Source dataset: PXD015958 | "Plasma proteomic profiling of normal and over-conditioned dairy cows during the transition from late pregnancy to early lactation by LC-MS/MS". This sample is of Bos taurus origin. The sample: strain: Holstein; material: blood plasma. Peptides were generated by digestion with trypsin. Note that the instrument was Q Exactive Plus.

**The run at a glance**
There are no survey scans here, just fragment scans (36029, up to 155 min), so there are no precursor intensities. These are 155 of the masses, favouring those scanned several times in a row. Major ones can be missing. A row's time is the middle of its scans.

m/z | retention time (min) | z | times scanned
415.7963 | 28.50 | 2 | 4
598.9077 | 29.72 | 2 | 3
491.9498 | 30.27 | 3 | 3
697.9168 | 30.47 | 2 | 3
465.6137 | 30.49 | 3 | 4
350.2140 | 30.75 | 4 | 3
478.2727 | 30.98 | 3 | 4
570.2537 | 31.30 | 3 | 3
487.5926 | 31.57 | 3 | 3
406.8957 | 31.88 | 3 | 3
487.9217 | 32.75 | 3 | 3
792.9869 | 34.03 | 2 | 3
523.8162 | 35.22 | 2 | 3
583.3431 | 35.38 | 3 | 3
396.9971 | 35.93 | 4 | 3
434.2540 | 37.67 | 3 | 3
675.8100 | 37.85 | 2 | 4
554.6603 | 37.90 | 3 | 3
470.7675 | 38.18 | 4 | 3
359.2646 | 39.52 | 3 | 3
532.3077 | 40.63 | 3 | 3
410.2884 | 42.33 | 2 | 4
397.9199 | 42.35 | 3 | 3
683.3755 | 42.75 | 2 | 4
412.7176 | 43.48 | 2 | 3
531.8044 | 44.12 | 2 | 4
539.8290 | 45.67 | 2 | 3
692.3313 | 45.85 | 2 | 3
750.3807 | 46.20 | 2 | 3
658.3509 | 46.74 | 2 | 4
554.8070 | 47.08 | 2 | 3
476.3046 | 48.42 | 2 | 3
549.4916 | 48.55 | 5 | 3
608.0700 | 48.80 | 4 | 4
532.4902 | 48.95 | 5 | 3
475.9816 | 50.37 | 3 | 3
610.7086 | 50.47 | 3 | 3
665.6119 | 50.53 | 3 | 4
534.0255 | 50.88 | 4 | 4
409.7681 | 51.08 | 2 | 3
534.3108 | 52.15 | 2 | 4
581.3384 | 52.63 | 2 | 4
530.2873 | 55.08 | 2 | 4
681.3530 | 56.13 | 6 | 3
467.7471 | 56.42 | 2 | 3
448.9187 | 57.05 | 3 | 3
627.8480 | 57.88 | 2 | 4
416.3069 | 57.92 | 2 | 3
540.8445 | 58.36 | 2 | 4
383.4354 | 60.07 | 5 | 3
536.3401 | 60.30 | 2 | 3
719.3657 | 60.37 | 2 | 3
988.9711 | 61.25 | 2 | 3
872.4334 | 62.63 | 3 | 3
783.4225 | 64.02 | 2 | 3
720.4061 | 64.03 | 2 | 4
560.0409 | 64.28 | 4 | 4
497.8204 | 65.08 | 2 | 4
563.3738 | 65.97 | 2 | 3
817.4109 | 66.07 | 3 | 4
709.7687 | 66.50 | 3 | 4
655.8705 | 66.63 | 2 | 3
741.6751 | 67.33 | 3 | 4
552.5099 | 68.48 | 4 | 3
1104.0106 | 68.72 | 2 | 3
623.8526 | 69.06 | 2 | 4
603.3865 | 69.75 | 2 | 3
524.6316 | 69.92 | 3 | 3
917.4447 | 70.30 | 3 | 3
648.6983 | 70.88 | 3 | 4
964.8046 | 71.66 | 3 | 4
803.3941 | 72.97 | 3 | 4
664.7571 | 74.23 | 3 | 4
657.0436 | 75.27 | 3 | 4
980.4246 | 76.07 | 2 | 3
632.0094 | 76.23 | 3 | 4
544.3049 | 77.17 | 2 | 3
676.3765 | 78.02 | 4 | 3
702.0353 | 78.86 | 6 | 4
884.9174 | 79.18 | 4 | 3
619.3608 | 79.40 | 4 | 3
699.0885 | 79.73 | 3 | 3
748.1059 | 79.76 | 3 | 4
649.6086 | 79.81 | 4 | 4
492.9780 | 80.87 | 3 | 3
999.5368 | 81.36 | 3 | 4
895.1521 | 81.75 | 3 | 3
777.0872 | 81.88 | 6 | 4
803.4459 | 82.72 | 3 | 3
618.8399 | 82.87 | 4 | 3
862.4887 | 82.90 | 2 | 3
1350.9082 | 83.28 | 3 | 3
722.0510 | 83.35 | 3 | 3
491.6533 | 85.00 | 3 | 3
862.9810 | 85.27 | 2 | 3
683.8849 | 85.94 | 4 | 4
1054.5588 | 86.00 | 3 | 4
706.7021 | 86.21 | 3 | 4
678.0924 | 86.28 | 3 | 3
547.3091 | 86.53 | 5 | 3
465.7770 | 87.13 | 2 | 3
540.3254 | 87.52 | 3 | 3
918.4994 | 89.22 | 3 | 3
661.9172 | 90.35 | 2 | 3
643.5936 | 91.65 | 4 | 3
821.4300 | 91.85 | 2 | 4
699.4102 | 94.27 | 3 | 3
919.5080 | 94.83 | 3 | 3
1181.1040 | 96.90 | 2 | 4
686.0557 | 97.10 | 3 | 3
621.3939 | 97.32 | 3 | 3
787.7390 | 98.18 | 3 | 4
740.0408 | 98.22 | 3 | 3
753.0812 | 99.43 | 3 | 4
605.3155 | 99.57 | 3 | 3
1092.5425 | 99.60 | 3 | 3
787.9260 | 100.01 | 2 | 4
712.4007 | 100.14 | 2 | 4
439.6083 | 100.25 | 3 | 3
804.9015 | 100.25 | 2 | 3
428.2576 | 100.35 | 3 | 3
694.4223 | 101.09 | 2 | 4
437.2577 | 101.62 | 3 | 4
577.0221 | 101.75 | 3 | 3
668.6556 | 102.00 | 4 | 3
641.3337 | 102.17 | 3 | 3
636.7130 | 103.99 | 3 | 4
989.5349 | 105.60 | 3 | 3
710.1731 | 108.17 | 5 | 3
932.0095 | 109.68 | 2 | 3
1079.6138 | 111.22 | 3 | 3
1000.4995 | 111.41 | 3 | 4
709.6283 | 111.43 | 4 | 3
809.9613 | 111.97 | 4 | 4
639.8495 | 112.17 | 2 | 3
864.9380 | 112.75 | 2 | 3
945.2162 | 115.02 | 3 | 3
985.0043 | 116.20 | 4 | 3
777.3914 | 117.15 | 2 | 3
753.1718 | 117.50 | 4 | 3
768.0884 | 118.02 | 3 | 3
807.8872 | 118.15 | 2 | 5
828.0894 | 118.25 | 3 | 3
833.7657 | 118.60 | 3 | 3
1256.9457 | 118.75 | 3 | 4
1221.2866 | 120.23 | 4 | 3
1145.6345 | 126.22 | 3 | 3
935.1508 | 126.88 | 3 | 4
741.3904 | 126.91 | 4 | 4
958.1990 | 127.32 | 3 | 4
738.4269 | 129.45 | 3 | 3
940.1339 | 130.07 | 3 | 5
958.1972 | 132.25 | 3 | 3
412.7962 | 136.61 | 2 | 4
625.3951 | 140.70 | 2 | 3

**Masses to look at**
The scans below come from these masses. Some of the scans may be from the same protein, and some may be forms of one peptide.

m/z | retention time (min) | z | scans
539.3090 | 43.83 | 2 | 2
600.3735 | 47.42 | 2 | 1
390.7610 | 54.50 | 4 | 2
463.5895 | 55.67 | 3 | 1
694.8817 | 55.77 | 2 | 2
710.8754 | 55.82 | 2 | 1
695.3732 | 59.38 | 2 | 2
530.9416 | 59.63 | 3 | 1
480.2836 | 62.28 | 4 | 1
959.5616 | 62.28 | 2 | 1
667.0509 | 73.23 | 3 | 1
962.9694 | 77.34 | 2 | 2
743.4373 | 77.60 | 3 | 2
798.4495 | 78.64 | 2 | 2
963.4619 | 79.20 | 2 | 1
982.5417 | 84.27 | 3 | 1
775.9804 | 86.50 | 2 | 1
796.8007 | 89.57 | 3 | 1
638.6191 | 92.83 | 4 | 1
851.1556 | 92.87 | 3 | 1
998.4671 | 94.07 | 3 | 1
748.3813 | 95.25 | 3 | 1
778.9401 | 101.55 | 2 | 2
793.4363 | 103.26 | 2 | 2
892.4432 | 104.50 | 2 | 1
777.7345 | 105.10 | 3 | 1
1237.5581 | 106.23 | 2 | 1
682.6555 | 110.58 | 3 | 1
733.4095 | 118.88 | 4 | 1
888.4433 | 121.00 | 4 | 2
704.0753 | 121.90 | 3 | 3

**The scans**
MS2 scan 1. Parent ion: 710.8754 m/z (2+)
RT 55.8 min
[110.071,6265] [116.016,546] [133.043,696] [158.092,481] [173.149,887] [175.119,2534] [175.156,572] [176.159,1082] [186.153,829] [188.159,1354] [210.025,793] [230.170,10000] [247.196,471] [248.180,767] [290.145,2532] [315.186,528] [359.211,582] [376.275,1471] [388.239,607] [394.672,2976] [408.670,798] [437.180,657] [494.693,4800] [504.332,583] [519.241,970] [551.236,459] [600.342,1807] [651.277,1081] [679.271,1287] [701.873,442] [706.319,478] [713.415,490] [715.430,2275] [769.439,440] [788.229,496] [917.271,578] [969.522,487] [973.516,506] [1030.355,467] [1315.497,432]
Potential peptides:
- [TMT6plex]-W[Dioxidation]EEPNQK[TMT6plex] (prob. 40%)
- something else (prob. 60%)
Protein: Complement C3 (C3, Q2UVX4), if the peptide is right
Fragment ions:
- y1, 376.275
- y2, 504.332
- y4, 715.430
- y6, 973.516
- b3, 706.319
- precursor-H2O^2, 701.873
- whole tag, 230.170

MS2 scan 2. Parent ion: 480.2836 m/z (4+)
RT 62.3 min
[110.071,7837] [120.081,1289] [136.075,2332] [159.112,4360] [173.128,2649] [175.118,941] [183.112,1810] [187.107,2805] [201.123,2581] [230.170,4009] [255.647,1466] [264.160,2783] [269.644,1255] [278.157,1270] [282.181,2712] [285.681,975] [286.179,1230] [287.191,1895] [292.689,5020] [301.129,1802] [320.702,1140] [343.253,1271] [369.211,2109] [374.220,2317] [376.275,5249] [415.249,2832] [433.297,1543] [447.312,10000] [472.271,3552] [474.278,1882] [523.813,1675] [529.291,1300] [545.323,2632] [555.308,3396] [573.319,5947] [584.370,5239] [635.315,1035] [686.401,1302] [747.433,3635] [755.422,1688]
Potential peptides:
- [TMT6plex]-GQGTLSVVTVYHAK[TMT6plex] (prob. 99%)
Protein: Complement C3 (C3, Q2UVX4)
Fragment ions:
- y1, 376.275
- y2, 447.312
- y3, 584.370
- y3^2, 292.689
- y4, 747.433
- y4^2, 374.220
- y6^2, 474.278
- y7^2, 523.813
- b1, 287.191
- b2, 415.249
- b3, 472.271
- b4, 573.319
- b5, 686.401
- b4-H2O, 555.308
- b6-H2O, 755.422
- a4, 545.323
- internal-SV-CO, 159.112
- internal-LS-CO, 173.128
- internal-LS-H2O, 183.112
- internal-SV, 187.107
- internal-LS, 201.123
- internal-YH, 301.129
- Imm-H, 110.071
- Imm-Y, 136.075
- whole tag, 230.170

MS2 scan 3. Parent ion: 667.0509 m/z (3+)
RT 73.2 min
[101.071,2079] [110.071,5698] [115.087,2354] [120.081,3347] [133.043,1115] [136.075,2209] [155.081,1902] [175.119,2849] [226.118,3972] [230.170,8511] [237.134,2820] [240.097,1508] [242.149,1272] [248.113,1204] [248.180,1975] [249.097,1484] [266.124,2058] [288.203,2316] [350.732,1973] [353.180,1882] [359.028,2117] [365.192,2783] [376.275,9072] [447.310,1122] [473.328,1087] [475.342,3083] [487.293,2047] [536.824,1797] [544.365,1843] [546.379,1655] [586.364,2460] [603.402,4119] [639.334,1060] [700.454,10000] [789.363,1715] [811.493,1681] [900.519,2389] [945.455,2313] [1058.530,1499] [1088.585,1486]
Potential peptides:
- VHQYFNVGLIQPGAVK[TMT6plex] (prob. 99%)
Protein: Complement C3 (C3, Q2UVX4)
Fragment ions:
- y1, 376.275
- y2, 475.342
- y3, 546.379
- y4, 603.402
- y5, 700.454
- y5^2, 350.732
- b2, 237.134
- b3, 365.192
- b6, 789.363
- b8, 945.455
- b9, 1058.530
- y6-NH3, 811.493
- internal-PG, 155.081
- internal-QP, 226.118
- internal-IQ, 242.149
- internal-HQ, 266.124
- Imm-Q, 101.071
- Imm-H, 110.071
- Imm-F, 120.081
- Imm-Y, 136.075
- whole tag, 230.170

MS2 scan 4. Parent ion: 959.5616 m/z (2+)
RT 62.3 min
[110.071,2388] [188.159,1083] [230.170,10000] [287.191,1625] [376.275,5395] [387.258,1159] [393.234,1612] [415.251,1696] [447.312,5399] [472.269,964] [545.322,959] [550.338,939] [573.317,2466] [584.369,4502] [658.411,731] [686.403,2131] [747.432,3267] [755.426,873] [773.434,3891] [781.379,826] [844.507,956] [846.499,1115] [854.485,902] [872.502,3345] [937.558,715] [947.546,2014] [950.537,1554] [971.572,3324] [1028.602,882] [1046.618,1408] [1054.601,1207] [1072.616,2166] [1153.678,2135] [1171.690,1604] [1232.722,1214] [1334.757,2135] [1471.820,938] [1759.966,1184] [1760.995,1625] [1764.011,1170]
The same neutral mass as scan 2, at another charge and at about the same time. Recurring here: that scan's b2, b3, b4, b5, y1, y2, y3 and y4.
Potential peptides:
- [TMT6plex]-GQGTLSVVTVYHAK[TMT6plex] (prob. 99%)
Protein: Complement C3 (C3, Q2UVX4)
Fragment ions:
- y1, 376.275
- y2, 447.312
- y3, 584.369
- y4, 747.432
- y5, 846.499
- y6, 947.546
- y7, 1046.618
- y9, 1232.722
- b1, 287.191
- b2, 415.251
- b3, 472.269
- b4, 573.317
- b5, 686.403
- b6, 773.434
- b7, 872.502
- b8, 971.572
- b9, 1072.616
- b10, 1171.690
- b11, 1334.757
- b12, 1471.820
- y7-H2O, 1028.602
- b6-H2O, 755.426
- b7-H2O, 854.485
- b9-H2O, 1054.601
- b10-H2O, 1153.678
- a2, 387.258
- a4, 545.322
- a5, 658.411
- a7, 844.507
- Imm-H, 110.071
- whole tag, 230.170

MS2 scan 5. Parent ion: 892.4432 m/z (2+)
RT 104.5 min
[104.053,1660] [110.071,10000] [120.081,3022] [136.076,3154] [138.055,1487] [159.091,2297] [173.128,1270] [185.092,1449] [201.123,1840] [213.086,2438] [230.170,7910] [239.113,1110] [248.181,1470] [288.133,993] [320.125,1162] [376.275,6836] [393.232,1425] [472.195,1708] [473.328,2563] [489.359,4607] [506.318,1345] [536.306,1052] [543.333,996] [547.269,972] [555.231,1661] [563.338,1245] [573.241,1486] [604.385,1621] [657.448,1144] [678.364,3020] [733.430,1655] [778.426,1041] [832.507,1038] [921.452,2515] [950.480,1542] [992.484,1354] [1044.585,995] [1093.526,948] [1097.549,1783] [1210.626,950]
Potential peptides:
- [TMT6plex]-YLGDQDATMSILDI (prob. 90%)
Protein: Complement C3 (C3, Q2UVX4)
Fragment ions:
- b1, 393.232
- b2, 506.318
- b3, 563.338
- b4, 678.364
- b6, 921.452
- b7, 992.484
- b8, 1093.526
- Imm-M, 104.053
- Imm-Y, 136.076
- whole tag, 230.170

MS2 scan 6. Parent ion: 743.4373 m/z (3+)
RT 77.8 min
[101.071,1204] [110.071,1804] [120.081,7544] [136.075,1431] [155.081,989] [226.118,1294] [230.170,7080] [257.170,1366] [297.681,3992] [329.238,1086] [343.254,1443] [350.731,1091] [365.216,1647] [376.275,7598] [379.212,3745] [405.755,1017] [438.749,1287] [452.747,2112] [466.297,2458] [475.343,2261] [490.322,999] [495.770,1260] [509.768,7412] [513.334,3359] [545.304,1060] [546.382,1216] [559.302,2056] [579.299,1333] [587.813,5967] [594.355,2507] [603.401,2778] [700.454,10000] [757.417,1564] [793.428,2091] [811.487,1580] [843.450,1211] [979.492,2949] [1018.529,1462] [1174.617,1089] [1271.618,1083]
Compared with scan 3, the neutral mass is about 229.16 Da heavier. Shared peaks include scan 3's y1, y2, y3, y4, y5 and y5^2. Shifted by that mass: that scan's b2 to 466.297, b3 to 594.355, b6 to 1018.529, b8 to 1174.617.
Potential peptides:
- [TMT6plex]-VHQYFNVGLIQPGAVK[TMT6plex] (prob. 99%)
Protein: Complement C3 (C3, Q2UVX4)
Fragment ions:
- y1, 376.275
- y2, 475.343
- y3, 546.382
- y4, 603.401
- y5, 700.454
- y5^2, 350.731
- b1, 329.238
- b2, 466.297
- b3, 594.355
- b3^2, 297.681
- b4, 757.417
- b4^2, 379.212
- b5^2, 452.747
- b6, 1018.529
- b6^2, 509.768
- b7^2, 559.302
- b8, 1174.617
- b8^2, 587.813
- y6-NH3, 811.487
- b8-NH3^2, 579.299
- internal-PG, 155.081
- internal-QP, 226.118
- Imm-Q, 101.071
- Imm-H, 110.071
- Imm-F, 120.081
- Imm-Y, 136.075
- whole tag, 230.170

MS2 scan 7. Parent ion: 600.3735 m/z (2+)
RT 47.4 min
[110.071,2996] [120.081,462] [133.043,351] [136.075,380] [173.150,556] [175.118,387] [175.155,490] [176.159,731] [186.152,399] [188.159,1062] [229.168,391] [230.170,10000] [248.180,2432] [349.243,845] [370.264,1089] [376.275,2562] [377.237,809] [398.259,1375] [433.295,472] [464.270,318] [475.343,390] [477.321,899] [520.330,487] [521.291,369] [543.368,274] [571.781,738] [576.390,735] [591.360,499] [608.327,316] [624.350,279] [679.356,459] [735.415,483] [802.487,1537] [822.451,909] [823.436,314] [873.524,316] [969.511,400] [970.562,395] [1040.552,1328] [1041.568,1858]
Potential peptides:
- [TMT6plex]-PAPETVK[TMT6plex] (prob. 98%)
Protein: Complement C3 (C3, Q2UVX4)
Fragment ions:
- y1, 376.275
- y2, 475.343
- y3, 576.390
- y5, 802.487
- y6, 873.524
- b2, 398.259
- b4, 624.350
- a2, 370.264
- whole tag, 230.170

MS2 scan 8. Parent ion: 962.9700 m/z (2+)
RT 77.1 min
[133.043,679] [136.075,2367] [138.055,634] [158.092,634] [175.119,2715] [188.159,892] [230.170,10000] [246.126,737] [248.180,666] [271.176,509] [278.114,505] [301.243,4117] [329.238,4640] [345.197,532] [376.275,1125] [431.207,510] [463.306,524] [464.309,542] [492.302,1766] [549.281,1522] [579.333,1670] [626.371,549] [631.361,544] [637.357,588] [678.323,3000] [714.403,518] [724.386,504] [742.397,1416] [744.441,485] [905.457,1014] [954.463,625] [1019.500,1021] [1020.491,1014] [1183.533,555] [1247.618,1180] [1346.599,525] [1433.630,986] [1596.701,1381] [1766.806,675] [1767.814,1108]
Potential peptides:
- [TMT6plex]-VYSYYNLDETC[Carbamidomethyl]IR (prob. 99%)
Protein: Complement C3 (C3, Q2UVX4)
Fragment ions:
- y1, 175.119
- y4, 549.281
- y5, 678.323
- y9, 1183.533
- y10, 1346.599
- y11, 1433.630
- y12, 1596.701
- b1, 329.238
- b2, 492.302
- b3, 579.333
- b4, 742.397
- b5, 905.457
- b6, 1019.500
- b8, 1247.618
- y1-NH3, 158.092
- y2-NH3, 271.176
- y3-NH3, 431.207
- b4-H2O, 724.386
- a1, 301.243
- a2, 464.309
- a4, 714.403
- precursor-NH3^2, 954.463
- internal-YN, 278.114
- Imm-C(cam), 133.043
- Imm-Y, 136.075
- whole tag, 230.170

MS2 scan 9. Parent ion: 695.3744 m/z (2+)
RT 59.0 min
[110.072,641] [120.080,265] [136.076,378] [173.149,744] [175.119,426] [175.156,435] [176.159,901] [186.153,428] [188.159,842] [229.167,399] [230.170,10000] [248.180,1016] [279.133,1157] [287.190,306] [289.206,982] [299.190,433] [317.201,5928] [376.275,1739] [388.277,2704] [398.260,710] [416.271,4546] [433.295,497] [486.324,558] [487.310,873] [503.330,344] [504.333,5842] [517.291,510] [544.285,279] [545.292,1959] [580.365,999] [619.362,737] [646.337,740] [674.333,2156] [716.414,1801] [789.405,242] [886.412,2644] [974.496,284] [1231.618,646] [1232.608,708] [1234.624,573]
Potential peptides:
- [TMT6plex]-WEEPN[Deamidated]QK[TMT6plex] (prob. 99%)
Protein: Complement C3 (C3, Q2UVX4)
Fragment ions:
- y1, 376.275
- y2, 504.333
- y3, 619.362
- y4, 716.414
- y6, 974.496
- b2, 545.292
- b3, 674.333
- b5, 886.412
- y2-H2O, 486.324
- y2-NH3, 487.310
- a2, 517.291
- a3, 646.337
- whole tag, 230.170

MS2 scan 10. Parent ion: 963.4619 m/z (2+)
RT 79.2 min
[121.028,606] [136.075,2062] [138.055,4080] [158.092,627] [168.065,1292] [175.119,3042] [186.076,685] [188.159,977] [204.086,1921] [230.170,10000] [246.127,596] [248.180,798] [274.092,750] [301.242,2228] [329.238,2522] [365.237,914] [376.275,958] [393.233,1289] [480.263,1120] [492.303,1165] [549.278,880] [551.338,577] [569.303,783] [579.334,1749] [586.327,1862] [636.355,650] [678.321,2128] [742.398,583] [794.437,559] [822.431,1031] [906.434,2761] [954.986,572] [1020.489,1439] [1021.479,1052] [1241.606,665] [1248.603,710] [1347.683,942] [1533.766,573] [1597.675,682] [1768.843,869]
Against scan 8, this peptide measures about 0.98 Da heavier. Recurring here: scan 8's b1, b2, b3, b4, y1, y4 and y5. Moved by the same mass: scan 8's b6 to 1020.489, b8 to 1248.603, y12 to 1597.675.
Potential peptides:
- [TMT6plex]-VYSYYN[Deamidated]LDETC[Carbamidomethyl]IR (prob. 99%)
Protein: Complement C3 (C3, Q2UVX4)
Fragment ions:
- y1, 175.119
- y4, 549.278
- y5, 678.321
- y7, 906.434
- y8, 1021.479
- y12, 1597.675
- b1, 329.238
- b2, 492.303
- b3, 579.334
- b4, 742.398
- b6, 1020.489
- b8, 1248.603
- y1-NH3, 158.092
- a1, 301.242
- a3, 551.338
- Imm-Y, 136.075
- whole tag, 230.170

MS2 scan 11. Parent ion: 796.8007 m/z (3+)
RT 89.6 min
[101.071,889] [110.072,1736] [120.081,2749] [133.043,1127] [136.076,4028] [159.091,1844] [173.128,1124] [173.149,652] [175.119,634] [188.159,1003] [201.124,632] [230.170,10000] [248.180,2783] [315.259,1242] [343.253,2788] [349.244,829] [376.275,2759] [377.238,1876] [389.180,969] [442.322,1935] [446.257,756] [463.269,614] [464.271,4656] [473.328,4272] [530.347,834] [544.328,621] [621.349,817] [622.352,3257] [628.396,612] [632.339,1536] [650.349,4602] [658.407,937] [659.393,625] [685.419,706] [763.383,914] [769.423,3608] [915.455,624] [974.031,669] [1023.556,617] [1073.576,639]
Potential peptides:
- [TMT6plex]-LVWGVSSDLWGEK[TMT6plex]PK[TMT6plex] (prob. 99%)
Protein: Complement C3 (C3, Q2UVX4)
Fragment ions:
- y1, 376.275
- y2, 473.328
- y7^2, 658.407
- y13^2, 974.031
- y14^2, 1023.556
- b1, 343.253
- b2, 442.322
- b3, 628.396
- b4, 685.419
- b8, 1073.576
- a1, 315.259
- internal-GEK[TMT6plex], 544.328
- Imm-W, 159.091
- whole tag, 230.170

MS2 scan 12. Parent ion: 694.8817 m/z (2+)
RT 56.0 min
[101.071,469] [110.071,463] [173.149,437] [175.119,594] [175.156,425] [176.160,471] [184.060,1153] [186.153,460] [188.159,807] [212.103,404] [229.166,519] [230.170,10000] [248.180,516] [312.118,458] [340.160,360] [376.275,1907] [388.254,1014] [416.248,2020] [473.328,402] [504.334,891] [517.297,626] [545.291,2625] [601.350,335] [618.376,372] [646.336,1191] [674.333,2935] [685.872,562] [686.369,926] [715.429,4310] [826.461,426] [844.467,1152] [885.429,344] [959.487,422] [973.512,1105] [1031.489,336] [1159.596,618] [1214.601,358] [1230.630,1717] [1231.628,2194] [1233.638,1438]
Against scan 9, the neutral mass is about 0.99 Da lighter. Shared peaks include scan 9's b2, b3, y1 and y2. Moved by the same mass: scan 9's b5 to 885.429, y3 to 618.376, y4 to 715.429, y6 to 973.512.
Potential peptides:
- [TMT6plex]-WEEPNQK[TMT6plex] (prob. 99%)
Protein: Complement C3 (C3, Q2UVX4)
Fragment ions:
- y1, 376.275
- y2, 504.334
- y3, 618.376
- y4, 715.429
- y5, 844.467
- y6, 973.512
- b1, 416.248
- b2, 545.291
- b3, 674.333
- b5, 885.429
- y3-NH3, 601.350
- y5-H2O, 826.461
- a1, 388.254
- a2, 517.297
- a3, 646.336
- precursor-H2O^2, 685.872
- precursor-NH3^2, 686.369
- internal-PN, 212.103
- internal-PNQ, 340.160
- Imm-Q, 101.071
- whole tag, 230.170

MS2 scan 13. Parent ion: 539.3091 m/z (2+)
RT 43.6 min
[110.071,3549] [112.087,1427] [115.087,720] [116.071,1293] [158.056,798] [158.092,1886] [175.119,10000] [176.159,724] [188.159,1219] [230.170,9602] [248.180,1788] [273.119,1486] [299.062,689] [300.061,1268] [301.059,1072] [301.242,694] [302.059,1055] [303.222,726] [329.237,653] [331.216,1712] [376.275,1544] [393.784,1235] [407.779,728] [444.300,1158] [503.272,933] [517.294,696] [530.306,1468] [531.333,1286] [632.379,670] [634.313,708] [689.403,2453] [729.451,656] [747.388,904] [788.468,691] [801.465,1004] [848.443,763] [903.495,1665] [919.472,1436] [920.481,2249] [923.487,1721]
Potential peptides:
- [TMT6plex]-TLSTGVDR (prob. 99%)
Protein: Complement C3 (C3, Q2UVX4)
Fragment ions:
- y1, 175.119
- y6, 634.313
- b1, 331.216
- b2, 444.300
- b3, 531.333
- b4, 632.379
- b5, 689.403
- b6, 788.468
- b7, 903.495
- y1-NH3, 158.092
- y2-NH3, 273.119
- a1, 303.222
- precursor-H2O^2, 530.306
- Imm-R-NH3, 112.087
- whole tag, 230.170

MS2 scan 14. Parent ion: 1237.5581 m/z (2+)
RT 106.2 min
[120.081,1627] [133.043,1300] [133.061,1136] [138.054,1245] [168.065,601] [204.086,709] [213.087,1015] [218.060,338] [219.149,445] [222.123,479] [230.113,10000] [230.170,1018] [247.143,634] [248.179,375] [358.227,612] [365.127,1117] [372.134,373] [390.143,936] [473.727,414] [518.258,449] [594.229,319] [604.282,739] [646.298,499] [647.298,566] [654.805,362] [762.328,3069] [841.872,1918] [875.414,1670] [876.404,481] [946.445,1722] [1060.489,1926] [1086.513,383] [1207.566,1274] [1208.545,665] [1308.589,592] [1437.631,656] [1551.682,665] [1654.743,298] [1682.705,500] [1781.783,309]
Potential peptides:
- [TMT6plex]-QC[Carbamidomethyl]EDLANFTENMVVFGC[Carbamidomethyl]PN (prob. 99%)
Protein: Complement C3 (C3, Q2UVX4)
Fragment ions:
- y1, 133.061
- y2, 230.113
- y3, 390.143
- y5, 594.229
- b1, 358.227
- b2, 518.258
- b3, 647.298
- b4, 762.328
- b5, 875.414
- b6, 946.445
- b7, 1060.489
- b8, 1207.566
- b9, 1308.589
- b10, 1437.631
- b11, 1551.682
- b12, 1682.705
- b13, 1781.783
- y2-NH3, 213.087
- y3-H2O, 372.134
- a12, 1654.743
- internal-GC[Carbamidomethyl], 218.060
- internal-VF-CO, 219.149
- internal-VF, 247.143
- internal-FGC[Carbamidomethyl], 365.127
- Imm-F, 120.081
- Imm-C(cam), 133.043
- whole tag, 230.170

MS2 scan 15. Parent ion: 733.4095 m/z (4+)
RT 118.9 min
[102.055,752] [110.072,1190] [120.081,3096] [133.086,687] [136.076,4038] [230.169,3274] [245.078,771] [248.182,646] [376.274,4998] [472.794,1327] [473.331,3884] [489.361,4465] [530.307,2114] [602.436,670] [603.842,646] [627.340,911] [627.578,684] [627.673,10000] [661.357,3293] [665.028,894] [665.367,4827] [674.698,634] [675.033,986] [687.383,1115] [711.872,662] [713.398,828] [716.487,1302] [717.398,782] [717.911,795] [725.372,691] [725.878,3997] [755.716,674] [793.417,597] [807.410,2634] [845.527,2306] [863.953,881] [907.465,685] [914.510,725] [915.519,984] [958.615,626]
Potential peptides:
- [TMT6plex]-K[TMT6plex]LEDDFDEYIM[Oxidation]VIENIIK[TMT6plex] (prob. 99%)
Protein: Complement C3 (C3, Q2UVX4)
Fragment ions:
- y1, 376.274
- y2, 489.361
- y4, 716.487
- y5, 845.527
- y6, 958.615
- b4^2, 472.794
- b5^2, 530.307
- b6^2, 603.842
- b7^2, 661.357
- b8^2, 725.878
- b9^2, 807.410
- b10^2, 863.953
- internal-ED, 245.078
- Imm-E, 102.055
- Imm-F, 120.081
- Imm-Y, 136.076
- whole tag, 230.169

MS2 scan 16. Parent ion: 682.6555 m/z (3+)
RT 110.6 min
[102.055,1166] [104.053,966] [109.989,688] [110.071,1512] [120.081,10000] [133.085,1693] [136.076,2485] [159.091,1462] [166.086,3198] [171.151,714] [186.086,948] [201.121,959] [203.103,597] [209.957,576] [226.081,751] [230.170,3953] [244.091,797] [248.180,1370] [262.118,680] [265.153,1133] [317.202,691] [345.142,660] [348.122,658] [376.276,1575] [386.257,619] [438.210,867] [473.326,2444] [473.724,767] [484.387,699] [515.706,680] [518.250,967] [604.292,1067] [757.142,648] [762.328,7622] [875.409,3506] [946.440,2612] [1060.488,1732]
Against scan 14, the neutral mass is about 428.16 Da lighter. The peaks in common include that scan's b4, b5, b6 and b7.
Potential peptides:
- [TMT6plex]-QC[Carbamidomethyl]EDLANFTENMVVF (prob. 99%)
Protein: Complement C3 (C3, Q2UVX4)
Fragment ions:
- y1, 166.086
- y2, 265.153
- b4, 762.328
- b5, 875.409
- b6, 946.440
- b7, 1060.488
- internal-AN, 186.086
- internal-EN-H2O, 226.081
- internal-EN, 244.091
- internal-NF, 262.118
- Imm-E, 102.055
- Imm-M, 104.053
- Imm-F, 120.081
- whole tag, 230.170

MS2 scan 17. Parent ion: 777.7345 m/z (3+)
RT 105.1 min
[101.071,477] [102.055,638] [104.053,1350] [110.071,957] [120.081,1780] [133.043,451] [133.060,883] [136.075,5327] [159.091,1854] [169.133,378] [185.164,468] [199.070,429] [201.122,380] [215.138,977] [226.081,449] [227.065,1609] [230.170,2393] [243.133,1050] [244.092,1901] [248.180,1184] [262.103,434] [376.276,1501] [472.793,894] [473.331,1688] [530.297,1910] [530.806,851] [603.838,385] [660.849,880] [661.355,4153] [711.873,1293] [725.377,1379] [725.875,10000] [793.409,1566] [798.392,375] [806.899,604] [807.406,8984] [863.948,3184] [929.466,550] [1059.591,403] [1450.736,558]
Relative to scan 15, the neutral mass is about 599.43 Da lighter. The peaks in common include that scan's b4^2, b6^2, b7^2, b8^2, b9^2 and b10^2.
Potential peptides:
- [TMT6plex]-K[TMT6plex]LEDDFDEYIMVIEN (prob. 99%)
Protein: Complement C3 (C3, Q2UVX4)
Fragment ions:
- y1, 133.060
- y2, 262.103
- b4^2, 472.793
- b6^2, 603.838
- b7^2, 661.355
- b8, 1450.736
- b8^2, 725.875
- b9^2, 807.406
- b10^2, 863.948
- b11^2, 929.466
- y2-H2O, 244.092
- b9-H2O^2, 798.392
- internal-LE-CO, 215.138
- internal-LE, 243.133
- Imm-E, 102.055
- Imm-M, 104.053
- Imm-F, 120.081
- Imm-Y, 136.075
- whole tag, 230.170

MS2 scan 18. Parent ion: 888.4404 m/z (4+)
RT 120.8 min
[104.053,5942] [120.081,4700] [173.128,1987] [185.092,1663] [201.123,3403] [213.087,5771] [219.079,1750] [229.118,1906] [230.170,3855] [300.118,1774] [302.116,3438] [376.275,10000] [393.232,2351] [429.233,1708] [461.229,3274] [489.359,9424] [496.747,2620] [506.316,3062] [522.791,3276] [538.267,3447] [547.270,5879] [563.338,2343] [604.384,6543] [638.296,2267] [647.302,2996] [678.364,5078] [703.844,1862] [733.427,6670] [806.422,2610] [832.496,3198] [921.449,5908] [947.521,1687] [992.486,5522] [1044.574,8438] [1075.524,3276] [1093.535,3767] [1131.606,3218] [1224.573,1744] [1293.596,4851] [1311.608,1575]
Compared with scan 5, the neutral mass is about 1766.86 Da heavier. Shared peaks include scan 5's b1, b2, b3, b4, b6, b7 and b8.
Potential peptides:
- [TMT6plex]-YLGDQDATMSILDISMMTGFSPDVEDLK[TMT6plex] (prob. 99%)
Protein: Complement C3 (C3, Q2UVX4)
Fragment ions:
- y1, 376.275
- y2, 489.359
- y3, 604.384
- y4, 733.427
- y5, 832.496
- y6, 947.521
- y7, 1044.574
- y7^2, 522.791
- y8, 1131.606
- b1, 393.232
- b2, 506.316
- b3, 563.338
- b4, 678.364
- b5, 806.422
- b6, 921.449
- b7, 992.486
- b8, 1093.535
- b9, 1224.573
- b10, 1311.608
- b8-H2O, 1075.524
- b10-H2O, 1293.596
- internal-SI-CO, 173.128
- internal-SP, 185.092
- internal-SI, 201.123
- internal-PD, 213.087
- internal-MS, 219.079
- internal-LD, 229.118
- internal-SPD, 300.118
- internal-SILD, 429.233
- Imm-M, 104.053
- Imm-F, 120.081
- whole tag, 230.170

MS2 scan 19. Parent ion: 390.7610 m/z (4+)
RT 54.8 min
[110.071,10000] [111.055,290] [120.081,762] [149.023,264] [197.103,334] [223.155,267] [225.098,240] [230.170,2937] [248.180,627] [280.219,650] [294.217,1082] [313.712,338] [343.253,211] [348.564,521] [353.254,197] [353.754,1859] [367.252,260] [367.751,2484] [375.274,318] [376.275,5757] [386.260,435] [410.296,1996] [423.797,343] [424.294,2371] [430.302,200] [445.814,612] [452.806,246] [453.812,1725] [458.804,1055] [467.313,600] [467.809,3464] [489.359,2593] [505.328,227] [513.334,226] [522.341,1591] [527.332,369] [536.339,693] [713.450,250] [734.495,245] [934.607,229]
Potential peptides:
- [TMT6plex]-K[TMT6plex]FISHIK[TMT6plex] (prob. 99%)
Protein: Complement C3 (C3, Q2UVX4)
Fragment ions:
- y1, 376.275
- y2, 489.359
- y3^2, 313.712
- y4, 713.450
- b1^2, 294.217
- b2, 734.495
- b2^2, 367.751
- b3^2, 424.294
- b4, 934.607
- b4^2, 467.809
- b5^2, 536.339
- b4-H2O^2, 458.804
- b5-H2O^2, 527.332
- precursor-H2O^4, 386.260
- internal-SH-CO, 197.103
- internal-SH, 225.098
- Imm-H, 110.071
- Imm-F, 120.081
- whole tag, 230.170

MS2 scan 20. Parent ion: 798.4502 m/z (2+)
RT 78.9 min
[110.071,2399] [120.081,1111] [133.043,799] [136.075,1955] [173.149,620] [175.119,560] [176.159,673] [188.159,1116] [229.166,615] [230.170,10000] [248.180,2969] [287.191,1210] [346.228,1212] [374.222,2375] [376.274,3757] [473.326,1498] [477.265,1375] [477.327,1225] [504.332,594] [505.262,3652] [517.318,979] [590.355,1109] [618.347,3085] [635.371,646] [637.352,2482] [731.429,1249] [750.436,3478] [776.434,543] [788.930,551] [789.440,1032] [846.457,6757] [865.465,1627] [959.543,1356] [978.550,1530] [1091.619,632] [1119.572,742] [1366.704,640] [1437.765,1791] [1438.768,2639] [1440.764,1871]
Potential peptides:
- [TMT6plex]-GSMILDIC[Carbamidomethyl]TK[TMT6plex] (prob. 99%)
Protein: Complement C3 (C3, Q2UVX4)
Fragment ions:
- y1, 376.274
- y2, 477.327
- y3, 637.352
- y4, 750.436
- y5, 865.465
- y6, 978.550
- y7, 1091.619
- b1, 287.191
- b2, 374.222
- b3, 505.262
- b4, 618.347
- b5, 731.429
- b6, 846.457
- b7, 959.543
- b8, 1119.572
- a2, 346.228
- a3, 477.265
- a4, 590.355
- precursor-H2O^2, 789.440
- Imm-C(cam), 133.043
- whole tag, 230.170

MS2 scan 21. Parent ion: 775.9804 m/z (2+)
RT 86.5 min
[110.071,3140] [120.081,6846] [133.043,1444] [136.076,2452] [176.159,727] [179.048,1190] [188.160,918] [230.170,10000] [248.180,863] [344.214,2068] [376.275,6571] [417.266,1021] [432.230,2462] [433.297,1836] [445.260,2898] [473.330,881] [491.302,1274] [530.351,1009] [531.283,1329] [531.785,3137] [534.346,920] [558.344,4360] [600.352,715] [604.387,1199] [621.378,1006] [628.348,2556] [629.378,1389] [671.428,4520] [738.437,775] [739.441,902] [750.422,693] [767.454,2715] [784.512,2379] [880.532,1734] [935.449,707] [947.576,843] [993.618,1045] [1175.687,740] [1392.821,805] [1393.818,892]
Potential peptides:
- [TMT6plex]-NTLIIYLDK[TMT6plex] (prob. 99%)
Protein: Complement C3 (C3, Q2UVX4)
Fragment ions:
- y1, 376.275
- y2, 491.302
- y3, 604.387
- y4, 767.454
- y5, 880.532
- y6, 993.618
- b1, 344.214
- b2, 445.260
- b3, 558.344
- b4, 671.428
- b5, 784.512
- b6, 947.576
- b8, 1175.687
- y4-NH3, 750.422
- a2, 417.266
- a3, 530.351
- Imm-Y, 136.076
- whole tag, 230.170

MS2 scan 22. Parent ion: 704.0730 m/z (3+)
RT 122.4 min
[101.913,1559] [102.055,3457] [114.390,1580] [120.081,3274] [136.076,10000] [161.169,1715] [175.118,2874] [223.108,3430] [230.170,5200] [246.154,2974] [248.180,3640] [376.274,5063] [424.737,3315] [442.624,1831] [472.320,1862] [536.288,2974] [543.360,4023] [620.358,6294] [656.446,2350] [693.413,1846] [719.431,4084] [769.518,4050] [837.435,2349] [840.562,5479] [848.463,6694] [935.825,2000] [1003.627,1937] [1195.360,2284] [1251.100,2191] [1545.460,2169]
Potential peptides:
- [TMT6plex]-LYNVEATSYALLALLAR (prob. 99%)
Protein: Complement C3 (C3, Q2UVX4)
Fragment ions:
- y1, 175.118
- y2, 246.154
- y4, 472.320
- y5, 543.360
- y6, 656.446
- y7, 769.518
- y8, 840.562
- y9, 1003.627
- b3, 620.358
- b4, 719.431
- b5, 848.463
- Imm-E, 102.055
- Imm-Y, 136.076
- whole tag, 230.170

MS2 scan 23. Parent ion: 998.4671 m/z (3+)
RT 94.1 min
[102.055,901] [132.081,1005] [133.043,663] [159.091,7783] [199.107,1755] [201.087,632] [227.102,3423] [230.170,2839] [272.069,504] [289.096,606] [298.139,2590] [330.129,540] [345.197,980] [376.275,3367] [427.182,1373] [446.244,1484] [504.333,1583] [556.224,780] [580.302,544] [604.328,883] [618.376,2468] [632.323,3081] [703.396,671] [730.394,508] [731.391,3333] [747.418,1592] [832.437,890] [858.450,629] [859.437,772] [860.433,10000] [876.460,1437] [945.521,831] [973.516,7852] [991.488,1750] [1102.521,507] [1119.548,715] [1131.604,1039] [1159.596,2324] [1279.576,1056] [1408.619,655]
Potential peptides:
- [TMT6plex]-DTWVELWPEAEEC[Carbamidomethyl]QDEENQK[TMT6plex] (prob. 99%)
Protein: Complement C3 (C3, Q2UVX4)
Fragment ions:
- y1, 376.275
- y2, 504.333
- y3, 618.376
- y4, 747.418
- y5, 876.460
- y6, 991.488
- y7, 1119.548
- y8, 1279.576
- y9, 1408.619
- b1, 345.197
- b2, 446.244
- b3, 632.323
- b4, 731.391
- b5, 860.433
- b6, 973.516
- b7, 1159.596
- y4-NH3, 730.394
- y5-H2O, 858.450
- y5-NH3, 859.437
- y7-NH3, 1102.521
- a3, 604.328
- a4, 703.396
- a5, 832.437
- a6, 945.521
- a7, 1131.604
- internal-PE-CO, 199.107
- internal-EA, 201.087
- internal-PE, 227.102
- internal-C[Carbamidomethyl]Q, 289.096
- internal-PEA, 298.139
- internal-EAE, 330.129
- internal-PEAE, 427.182
- internal-PEAEE, 556.224
- Imm-E, 102.055
- Imm-C(cam), 133.043
- Imm-W, 159.091
- whole tag, 230.170

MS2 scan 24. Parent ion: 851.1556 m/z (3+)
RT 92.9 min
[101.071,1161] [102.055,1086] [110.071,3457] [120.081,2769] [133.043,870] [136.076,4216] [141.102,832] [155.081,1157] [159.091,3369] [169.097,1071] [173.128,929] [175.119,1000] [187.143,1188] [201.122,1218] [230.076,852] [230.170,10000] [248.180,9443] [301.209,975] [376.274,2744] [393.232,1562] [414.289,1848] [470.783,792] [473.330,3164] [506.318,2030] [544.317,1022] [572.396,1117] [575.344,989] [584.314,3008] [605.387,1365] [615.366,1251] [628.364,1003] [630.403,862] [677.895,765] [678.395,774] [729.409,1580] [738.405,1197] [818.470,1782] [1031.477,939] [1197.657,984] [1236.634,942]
Compared with scan 11, this peptide measures about 163.06 Da heavier. The peaks in common include that scan's y1 and y2. Moved by the same mass: that scan's b1 to 506.318 (b2 here), b2 to 605.387 (b3 here), b8 to 1236.634 (b9 here).
Potential peptides:
- [TMT6plex]-YLVWGVSSDLWGEK[TMT6plex]PK[TMT6plex] (prob. 85%)
- something else (prob. 15%)
Protein: Complement C3 (C3, Q2UVX4)
Fragment ions:
- y1, 376.274
- y2, 473.330
- b1, 393.232
- b2, 506.318
- b3, 605.387
- b9, 1236.634
- Imm-E, 102.055
- Imm-Y, 136.076
- Imm-W, 159.091
- whole tag, 230.170

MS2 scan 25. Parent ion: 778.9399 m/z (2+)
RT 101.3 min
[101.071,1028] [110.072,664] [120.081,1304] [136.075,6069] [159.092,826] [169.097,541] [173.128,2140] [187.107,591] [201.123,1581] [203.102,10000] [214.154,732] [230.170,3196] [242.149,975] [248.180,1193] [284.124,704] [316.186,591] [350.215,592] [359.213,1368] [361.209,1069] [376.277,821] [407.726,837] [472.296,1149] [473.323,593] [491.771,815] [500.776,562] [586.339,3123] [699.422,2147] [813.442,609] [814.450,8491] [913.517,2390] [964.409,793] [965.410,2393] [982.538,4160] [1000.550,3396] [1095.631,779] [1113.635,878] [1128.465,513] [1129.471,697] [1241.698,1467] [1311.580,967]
Potential peptides:
- [TMT6plex]-ELNLDVSIQLPS (prob. 99%)
Protein: Complement C3 (C3, Q2UVX4)
Fragment ions:
- y2, 203.102
- y3, 316.186
- b1, 359.213
- b2, 472.296
- b3, 586.339
- b4, 699.422
- b5, 814.450
- b6, 913.517
- b7, 1000.550
- b8, 1113.635
- b9, 1241.698
- b7-H2O, 982.538
- b8-H2O, 1095.631
- internal-VS-H2O, 169.097
- internal-SI-CO, 173.128
- internal-VS, 187.107
- internal-SI, 201.123
- internal-IQ-CO, 214.154
- internal-IQ, 242.149
- Imm-Q, 101.071
- whole tag, 230.170

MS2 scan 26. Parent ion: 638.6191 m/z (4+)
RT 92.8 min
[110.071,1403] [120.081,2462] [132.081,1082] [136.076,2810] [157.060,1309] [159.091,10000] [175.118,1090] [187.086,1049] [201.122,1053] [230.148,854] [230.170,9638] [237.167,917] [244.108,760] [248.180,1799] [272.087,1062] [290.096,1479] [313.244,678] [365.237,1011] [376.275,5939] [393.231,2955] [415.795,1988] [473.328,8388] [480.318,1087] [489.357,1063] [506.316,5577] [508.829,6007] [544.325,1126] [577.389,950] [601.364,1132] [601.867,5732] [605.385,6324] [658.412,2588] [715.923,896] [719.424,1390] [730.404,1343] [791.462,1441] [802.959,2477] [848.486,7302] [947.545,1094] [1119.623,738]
The same neutral mass as scan 24, at another charge and at about the same time. Recurring here: scan 24's b1, b2, b3, y1 and y2.
Potential peptides:
- [TMT6plex]-YLVWGVSSDLWGEK[TMT6plex]PK[TMT6plex] (prob. 99%)
Protein: Complement C3 (C3, Q2UVX4)
Fragment ions:
- y1, 376.275
- y2, 473.328
- y2^2, 237.167
- y3^2, 415.795
- y4^2, 480.318
- y5^2, 508.829
- y6^2, 601.867
- y7^2, 658.412
- y8^2, 715.923
- y10^2, 802.959
- b1, 393.231
- b2, 506.316
- b3, 605.385
- b4, 791.462
- b5, 848.486
- b6, 947.545
- a1, 365.237
- a3, 577.389
- internal-WG, 244.108
- internal-SSD-H2O, 272.087
- internal-SSD, 290.096
- internal-GEK[TMT6plex], 544.325
- internal-WGEK[TMT6plex], 730.404
- Imm-Y, 136.076
- Imm-W, 159.091
- whole tag, 230.170

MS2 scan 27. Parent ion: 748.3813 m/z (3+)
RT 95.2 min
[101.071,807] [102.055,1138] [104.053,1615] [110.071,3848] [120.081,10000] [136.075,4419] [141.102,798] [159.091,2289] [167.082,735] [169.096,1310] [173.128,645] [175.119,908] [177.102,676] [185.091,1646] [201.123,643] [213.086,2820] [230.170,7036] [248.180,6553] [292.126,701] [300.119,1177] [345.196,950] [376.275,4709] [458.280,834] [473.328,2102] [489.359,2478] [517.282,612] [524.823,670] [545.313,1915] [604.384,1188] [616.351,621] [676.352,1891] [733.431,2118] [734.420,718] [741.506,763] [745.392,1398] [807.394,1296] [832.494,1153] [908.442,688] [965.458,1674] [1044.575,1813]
Relative to scan 18, the neutral mass is about 1307.61 Da lighter. The peaks in common include scan 18's y1, y2, y3, y4, y5 and y7.
Potential peptides:
- [TMT6plex]-DISMMTGFSPDVEDLK[TMT6plex] (prob. 99%)
Protein: Complement C3 (C3, Q2UVX4)
Fragment ions:
- y1, 376.275
- y2, 489.359
- y3, 604.384
- y4, 733.431
- y5, 832.494
- y7, 1044.575
- b1, 345.196
- b2, 458.280
- b3, 545.313
- b4, 676.352
- b5, 807.394
- b6, 908.442
- b7, 965.458
- internal-SP-H2O, 167.082
- internal-IS-CO, 173.128
- internal-SP, 185.091
- internal-IS, 201.123
- internal-PD, 213.086
- internal-GFS, 292.126
- internal-SPD, 300.119
- Imm-E, 102.055
- Imm-M, 104.053
- Imm-F, 120.081
- whole tag, 230.170

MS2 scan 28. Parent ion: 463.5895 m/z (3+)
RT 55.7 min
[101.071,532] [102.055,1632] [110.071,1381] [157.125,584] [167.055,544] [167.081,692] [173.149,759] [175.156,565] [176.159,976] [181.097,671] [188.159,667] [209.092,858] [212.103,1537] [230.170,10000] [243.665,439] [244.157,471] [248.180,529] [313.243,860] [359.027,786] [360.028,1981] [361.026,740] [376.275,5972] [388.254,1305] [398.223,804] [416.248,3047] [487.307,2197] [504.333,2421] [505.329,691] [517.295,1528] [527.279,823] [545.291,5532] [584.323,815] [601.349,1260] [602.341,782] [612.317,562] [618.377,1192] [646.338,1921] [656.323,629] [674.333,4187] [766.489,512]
Same neutral mass as scan 12, in a different charge state and at about the same time. Recurring here: scan 12's b1, b2, b3, y1, y2 and y3.
Potential peptides:
- [TMT6plex]-WEEPNQK[TMT6plex] (prob. 99%)
Protein: Complement C3 (C3, Q2UVX4)
Fragment ions:
- y1, 376.275
- y2, 504.333
- y3, 618.377
- b1, 416.248
- b2, 545.291
- b3, 674.333
- y2-NH3, 487.307
- y2-NH3^2, 244.157
- y3-NH3, 601.349
- b2-H2O, 527.279
- b3-H2O, 656.323
- a1, 388.254
- a2, 517.295
- a3, 646.338
- internal-PN, 212.103
- Imm-Q, 101.071
- Imm-E, 102.055
- whole tag, 230.170

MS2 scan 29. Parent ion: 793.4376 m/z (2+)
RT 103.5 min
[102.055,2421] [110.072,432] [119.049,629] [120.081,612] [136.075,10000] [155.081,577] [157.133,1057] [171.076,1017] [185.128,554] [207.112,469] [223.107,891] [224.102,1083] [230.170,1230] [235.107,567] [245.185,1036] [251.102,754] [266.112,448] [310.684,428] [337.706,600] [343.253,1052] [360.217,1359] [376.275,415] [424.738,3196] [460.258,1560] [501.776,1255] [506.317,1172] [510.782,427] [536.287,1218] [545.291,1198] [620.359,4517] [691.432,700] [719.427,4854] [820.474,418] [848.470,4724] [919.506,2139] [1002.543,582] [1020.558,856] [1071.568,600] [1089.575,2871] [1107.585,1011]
Relative to scan 22, the neutral mass is about 524.34 Da lighter. The peaks in common include that scan's b3, b4 and b5. Shifted by that mass: that scan's y7 to 245.185 (y2 here).
Potential peptides:
- [TMT6plex]-LYNVEATSYALL (prob. 99%)
Protein: Complement C3 (C3, Q2UVX4)
Fragment ions:
- y2, 245.185
- b1, 343.253
- b2, 506.317
- b3, 620.359
- b4, 719.427
- b5, 848.470
- b6, 919.506
- b7, 1020.558
- b8, 1107.585
- b7-H2O, 1002.543
- b8-H2O, 1089.575
- a4, 691.432
- a5, 820.474
- internal-AL-CO, 157.133
- internal-AL, 185.128
- internal-YA-CO, 207.112
- internal-SY-CO, 223.107
- internal-YA, 235.107
- internal-SY, 251.102
- Imm-E, 102.055
- Imm-Y, 136.075
- whole tag, 230.170

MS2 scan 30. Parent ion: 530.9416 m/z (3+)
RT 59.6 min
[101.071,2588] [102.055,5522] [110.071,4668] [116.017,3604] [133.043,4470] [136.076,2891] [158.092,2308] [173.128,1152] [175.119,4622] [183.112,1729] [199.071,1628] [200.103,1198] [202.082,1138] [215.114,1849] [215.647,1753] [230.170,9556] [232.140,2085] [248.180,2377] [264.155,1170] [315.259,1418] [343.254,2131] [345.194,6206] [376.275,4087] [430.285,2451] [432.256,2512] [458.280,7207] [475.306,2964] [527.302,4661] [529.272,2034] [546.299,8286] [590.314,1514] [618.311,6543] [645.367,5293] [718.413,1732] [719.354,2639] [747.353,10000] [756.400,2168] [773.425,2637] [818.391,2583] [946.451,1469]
Potential peptides:
- [TMT6plex]-DIC[Carbamidomethyl]EAQVNSLGR (prob. 99%)
Protein: Complement C3 (C3, Q2UVX4)
Fragment ions:
- y1, 175.119
- y2, 232.140
- y4, 432.256
- y5, 546.299
- y6, 645.367
- y7, 773.425
- b1, 345.194
- b2, 458.280
- b3, 618.311
- b4, 747.353
- b5, 818.391
- b6, 946.451
- y1-NH3, 158.092
- y2-NH3, 215.114
- y5-NH3, 529.272
- y7-NH3, 756.400
- a2, 430.285
- a3, 590.314
- a4, 719.354
- internal-AQ, 200.103
- internal-NS, 202.082
- Imm-Q, 101.071
- Imm-E, 102.055
- Imm-C(cam), 133.043
- whole tag, 230.170

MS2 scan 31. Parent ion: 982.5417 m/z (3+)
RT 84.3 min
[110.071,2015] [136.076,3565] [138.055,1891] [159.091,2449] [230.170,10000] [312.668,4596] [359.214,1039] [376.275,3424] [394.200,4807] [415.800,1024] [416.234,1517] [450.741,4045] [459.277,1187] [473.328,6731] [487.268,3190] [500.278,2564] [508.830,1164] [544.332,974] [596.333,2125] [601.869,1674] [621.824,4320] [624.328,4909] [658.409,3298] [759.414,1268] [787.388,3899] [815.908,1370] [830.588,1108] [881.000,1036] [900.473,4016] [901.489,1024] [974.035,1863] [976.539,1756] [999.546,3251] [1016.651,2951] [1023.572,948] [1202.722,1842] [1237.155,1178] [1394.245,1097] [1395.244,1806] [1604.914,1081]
Relative to scan 26, the neutral mass is about 394.16 Da heavier. The peaks in common include scan 26's y1, y2, y3^2, y5^2, y6^2 and y7^2. Shifted by that mass: that scan's b1 to 787.388 (b5 here), b2 to 900.473 (b6 here), b3 to 999.546 (b7 here).
Potential peptides:
- [TMT6plex]-EGAHYLVWGVSSDLWGEK[TMT6plex]PK[TMT6plex] (prob. 99%)
Protein: Complement C3 (C3, Q2UVX4)
Fragment ions:
- y1, 376.275
- y2, 473.328
- y3, 830.588
- y3^2, 415.800
- y5, 1016.651
- y5^2, 508.830
- y6, 1202.722
- y6^2, 601.869
- y7^2, 658.409
- y10, 1604.914
- y12^2, 881.000
- y13^2, 974.035
- y14^2, 1023.572
- b1, 359.214
- b2, 416.234
- b3, 487.268
- b4, 624.328
- b4^2, 312.668
- b5, 787.388
- b5^2, 394.200
- b6, 900.473
- b6^2, 450.741
- b7, 999.546
- b7^2, 500.278
- b9^2, 621.824
- b13^2, 815.908
- b18^2, 1237.155
- a3, 459.277
- a4, 596.333
- precursor-H2O^3, 976.539
- internal-GEK[TMT6plex], 544.332
- Imm-H, 110.071
- Imm-Y, 136.076
- Imm-W, 159.091
- whole tag, 230.170

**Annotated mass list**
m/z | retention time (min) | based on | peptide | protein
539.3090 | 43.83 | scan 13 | [TMT6plex]-TLSTGVDR | C3
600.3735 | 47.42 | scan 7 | [TMT6plex]-PAPETVK[TMT6plex] | C3
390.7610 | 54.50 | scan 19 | [TMT6plex]-K[TMT6plex]FISHIK[TMT6plex] | C3
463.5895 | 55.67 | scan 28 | [TMT6plex]-WEEPNQK[TMT6plex] | C3
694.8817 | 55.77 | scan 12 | [TMT6plex]-WEEPNQK[TMT6plex] | C3
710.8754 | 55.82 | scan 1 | [TMT6plex]-W[Dioxidation]EEPNQK[TMT6plex] (only a guess) | C3, if the peptide is right
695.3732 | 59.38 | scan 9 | [TMT6plex]-WEEPN[Deamidated]QK[TMT6plex] | C3
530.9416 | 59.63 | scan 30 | [TMT6plex]-DIC[Carbamidomethyl]EAQVNSLGR | C3
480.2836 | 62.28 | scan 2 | [TMT6plex]-GQGTLSVVTVYHAK[TMT6plex] | C3
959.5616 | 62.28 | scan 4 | [TMT6plex]-GQGTLSVVTVYHAK[TMT6plex] | C3
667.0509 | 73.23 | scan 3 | VHQYFNVGLIQPGAVK[TMT6plex] | C3
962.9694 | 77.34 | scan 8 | [TMT6plex]-VYSYYNLDETC[Carbamidomethyl]IR | C3
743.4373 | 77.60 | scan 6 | [TMT6plex]-VHQYFNVGLIQPGAVK[TMT6plex] | C3
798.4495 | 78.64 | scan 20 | [TMT6plex]-GSMILDIC[Carbamidomethyl]TK[TMT6plex] | C3
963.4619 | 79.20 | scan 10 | [TMT6plex]-VYSYYN[Deamidated]LDETC[Carbamidomethyl]IR | C3
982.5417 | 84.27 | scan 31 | [TMT6plex]-EGAHYLVWGVSSDLWGEK[TMT6plex]PK[TMT6plex] | C3
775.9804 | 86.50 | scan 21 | [TMT6plex]-NTLIIYLDK[TMT6plex] | C3
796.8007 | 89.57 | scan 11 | [TMT6plex]-LVWGVSSDLWGEK[TMT6plex]PK[TMT6plex] | C3
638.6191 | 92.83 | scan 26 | [TMT6plex]-YLVWGVSSDLWGEK[TMT6plex]PK[TMT6plex] | C3
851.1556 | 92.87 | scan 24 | [TMT6plex]-YLVWGVSSDLWGEK[TMT6plex]PK[TMT6plex] | C3
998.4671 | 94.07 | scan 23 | [TMT6plex]-DTWVELWPEAEEC[Carbamidomethyl]QDEENQK[TMT6plex] | C3
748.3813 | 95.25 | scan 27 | [TMT6plex]-DISMMTGFSPDVEDLK[TMT6plex] | C3
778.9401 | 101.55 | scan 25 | [TMT6plex]-ELNLDVSIQLPS | C3
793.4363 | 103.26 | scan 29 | [TMT6plex]-LYNVEATSYALL | C3
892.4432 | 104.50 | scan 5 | [TMT6plex]-YLGDQDATMSILDI | C3
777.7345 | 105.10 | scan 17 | [TMT6plex]-K[TMT6plex]LEDDFDEYIMVIEN | C3
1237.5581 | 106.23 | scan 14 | [TMT6plex]-QC[Carbamidomethyl]EDLANFTENMVVFGC[Carbamidomethyl]PN | C3
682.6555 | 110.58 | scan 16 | [TMT6plex]-QC[Carbamidomethyl]EDLANFTENMVVF | C3
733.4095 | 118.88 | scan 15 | [TMT6plex]-K[TMT6plex]LEDDFDEYIM[Oxidation]VIENIIK[TMT6plex] | C3
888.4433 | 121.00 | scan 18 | [TMT6plex]-YLGDQDATMSILDISMMTGFSPDVEDLK[TMT6plex] | C3
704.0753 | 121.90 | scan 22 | [TMT6plex]-LYNVEATSYALLALLAR | C3

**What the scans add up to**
- Scans 2, 3, 4, 5, 6, 7, 8, 9, 10, 11, 12, 13, 14, 15, 16, 17, 18, 19, 20, 21, 22, 23, 24, 25, 26, 27, 28, 29, 30 and 31: 24 peptides of Complement C3 (C3, Q2UVX4). These scans cover residues 1155-1166, 1219-1242, 1290-1301, 1337-1350, 1368-1374, 1381-1426, 1440-1448, 1461-1489, 1551-1568, 1581-1587, 1596-1615 and 1623-1661 of its 1661 residues. Scan 1 may belong here too.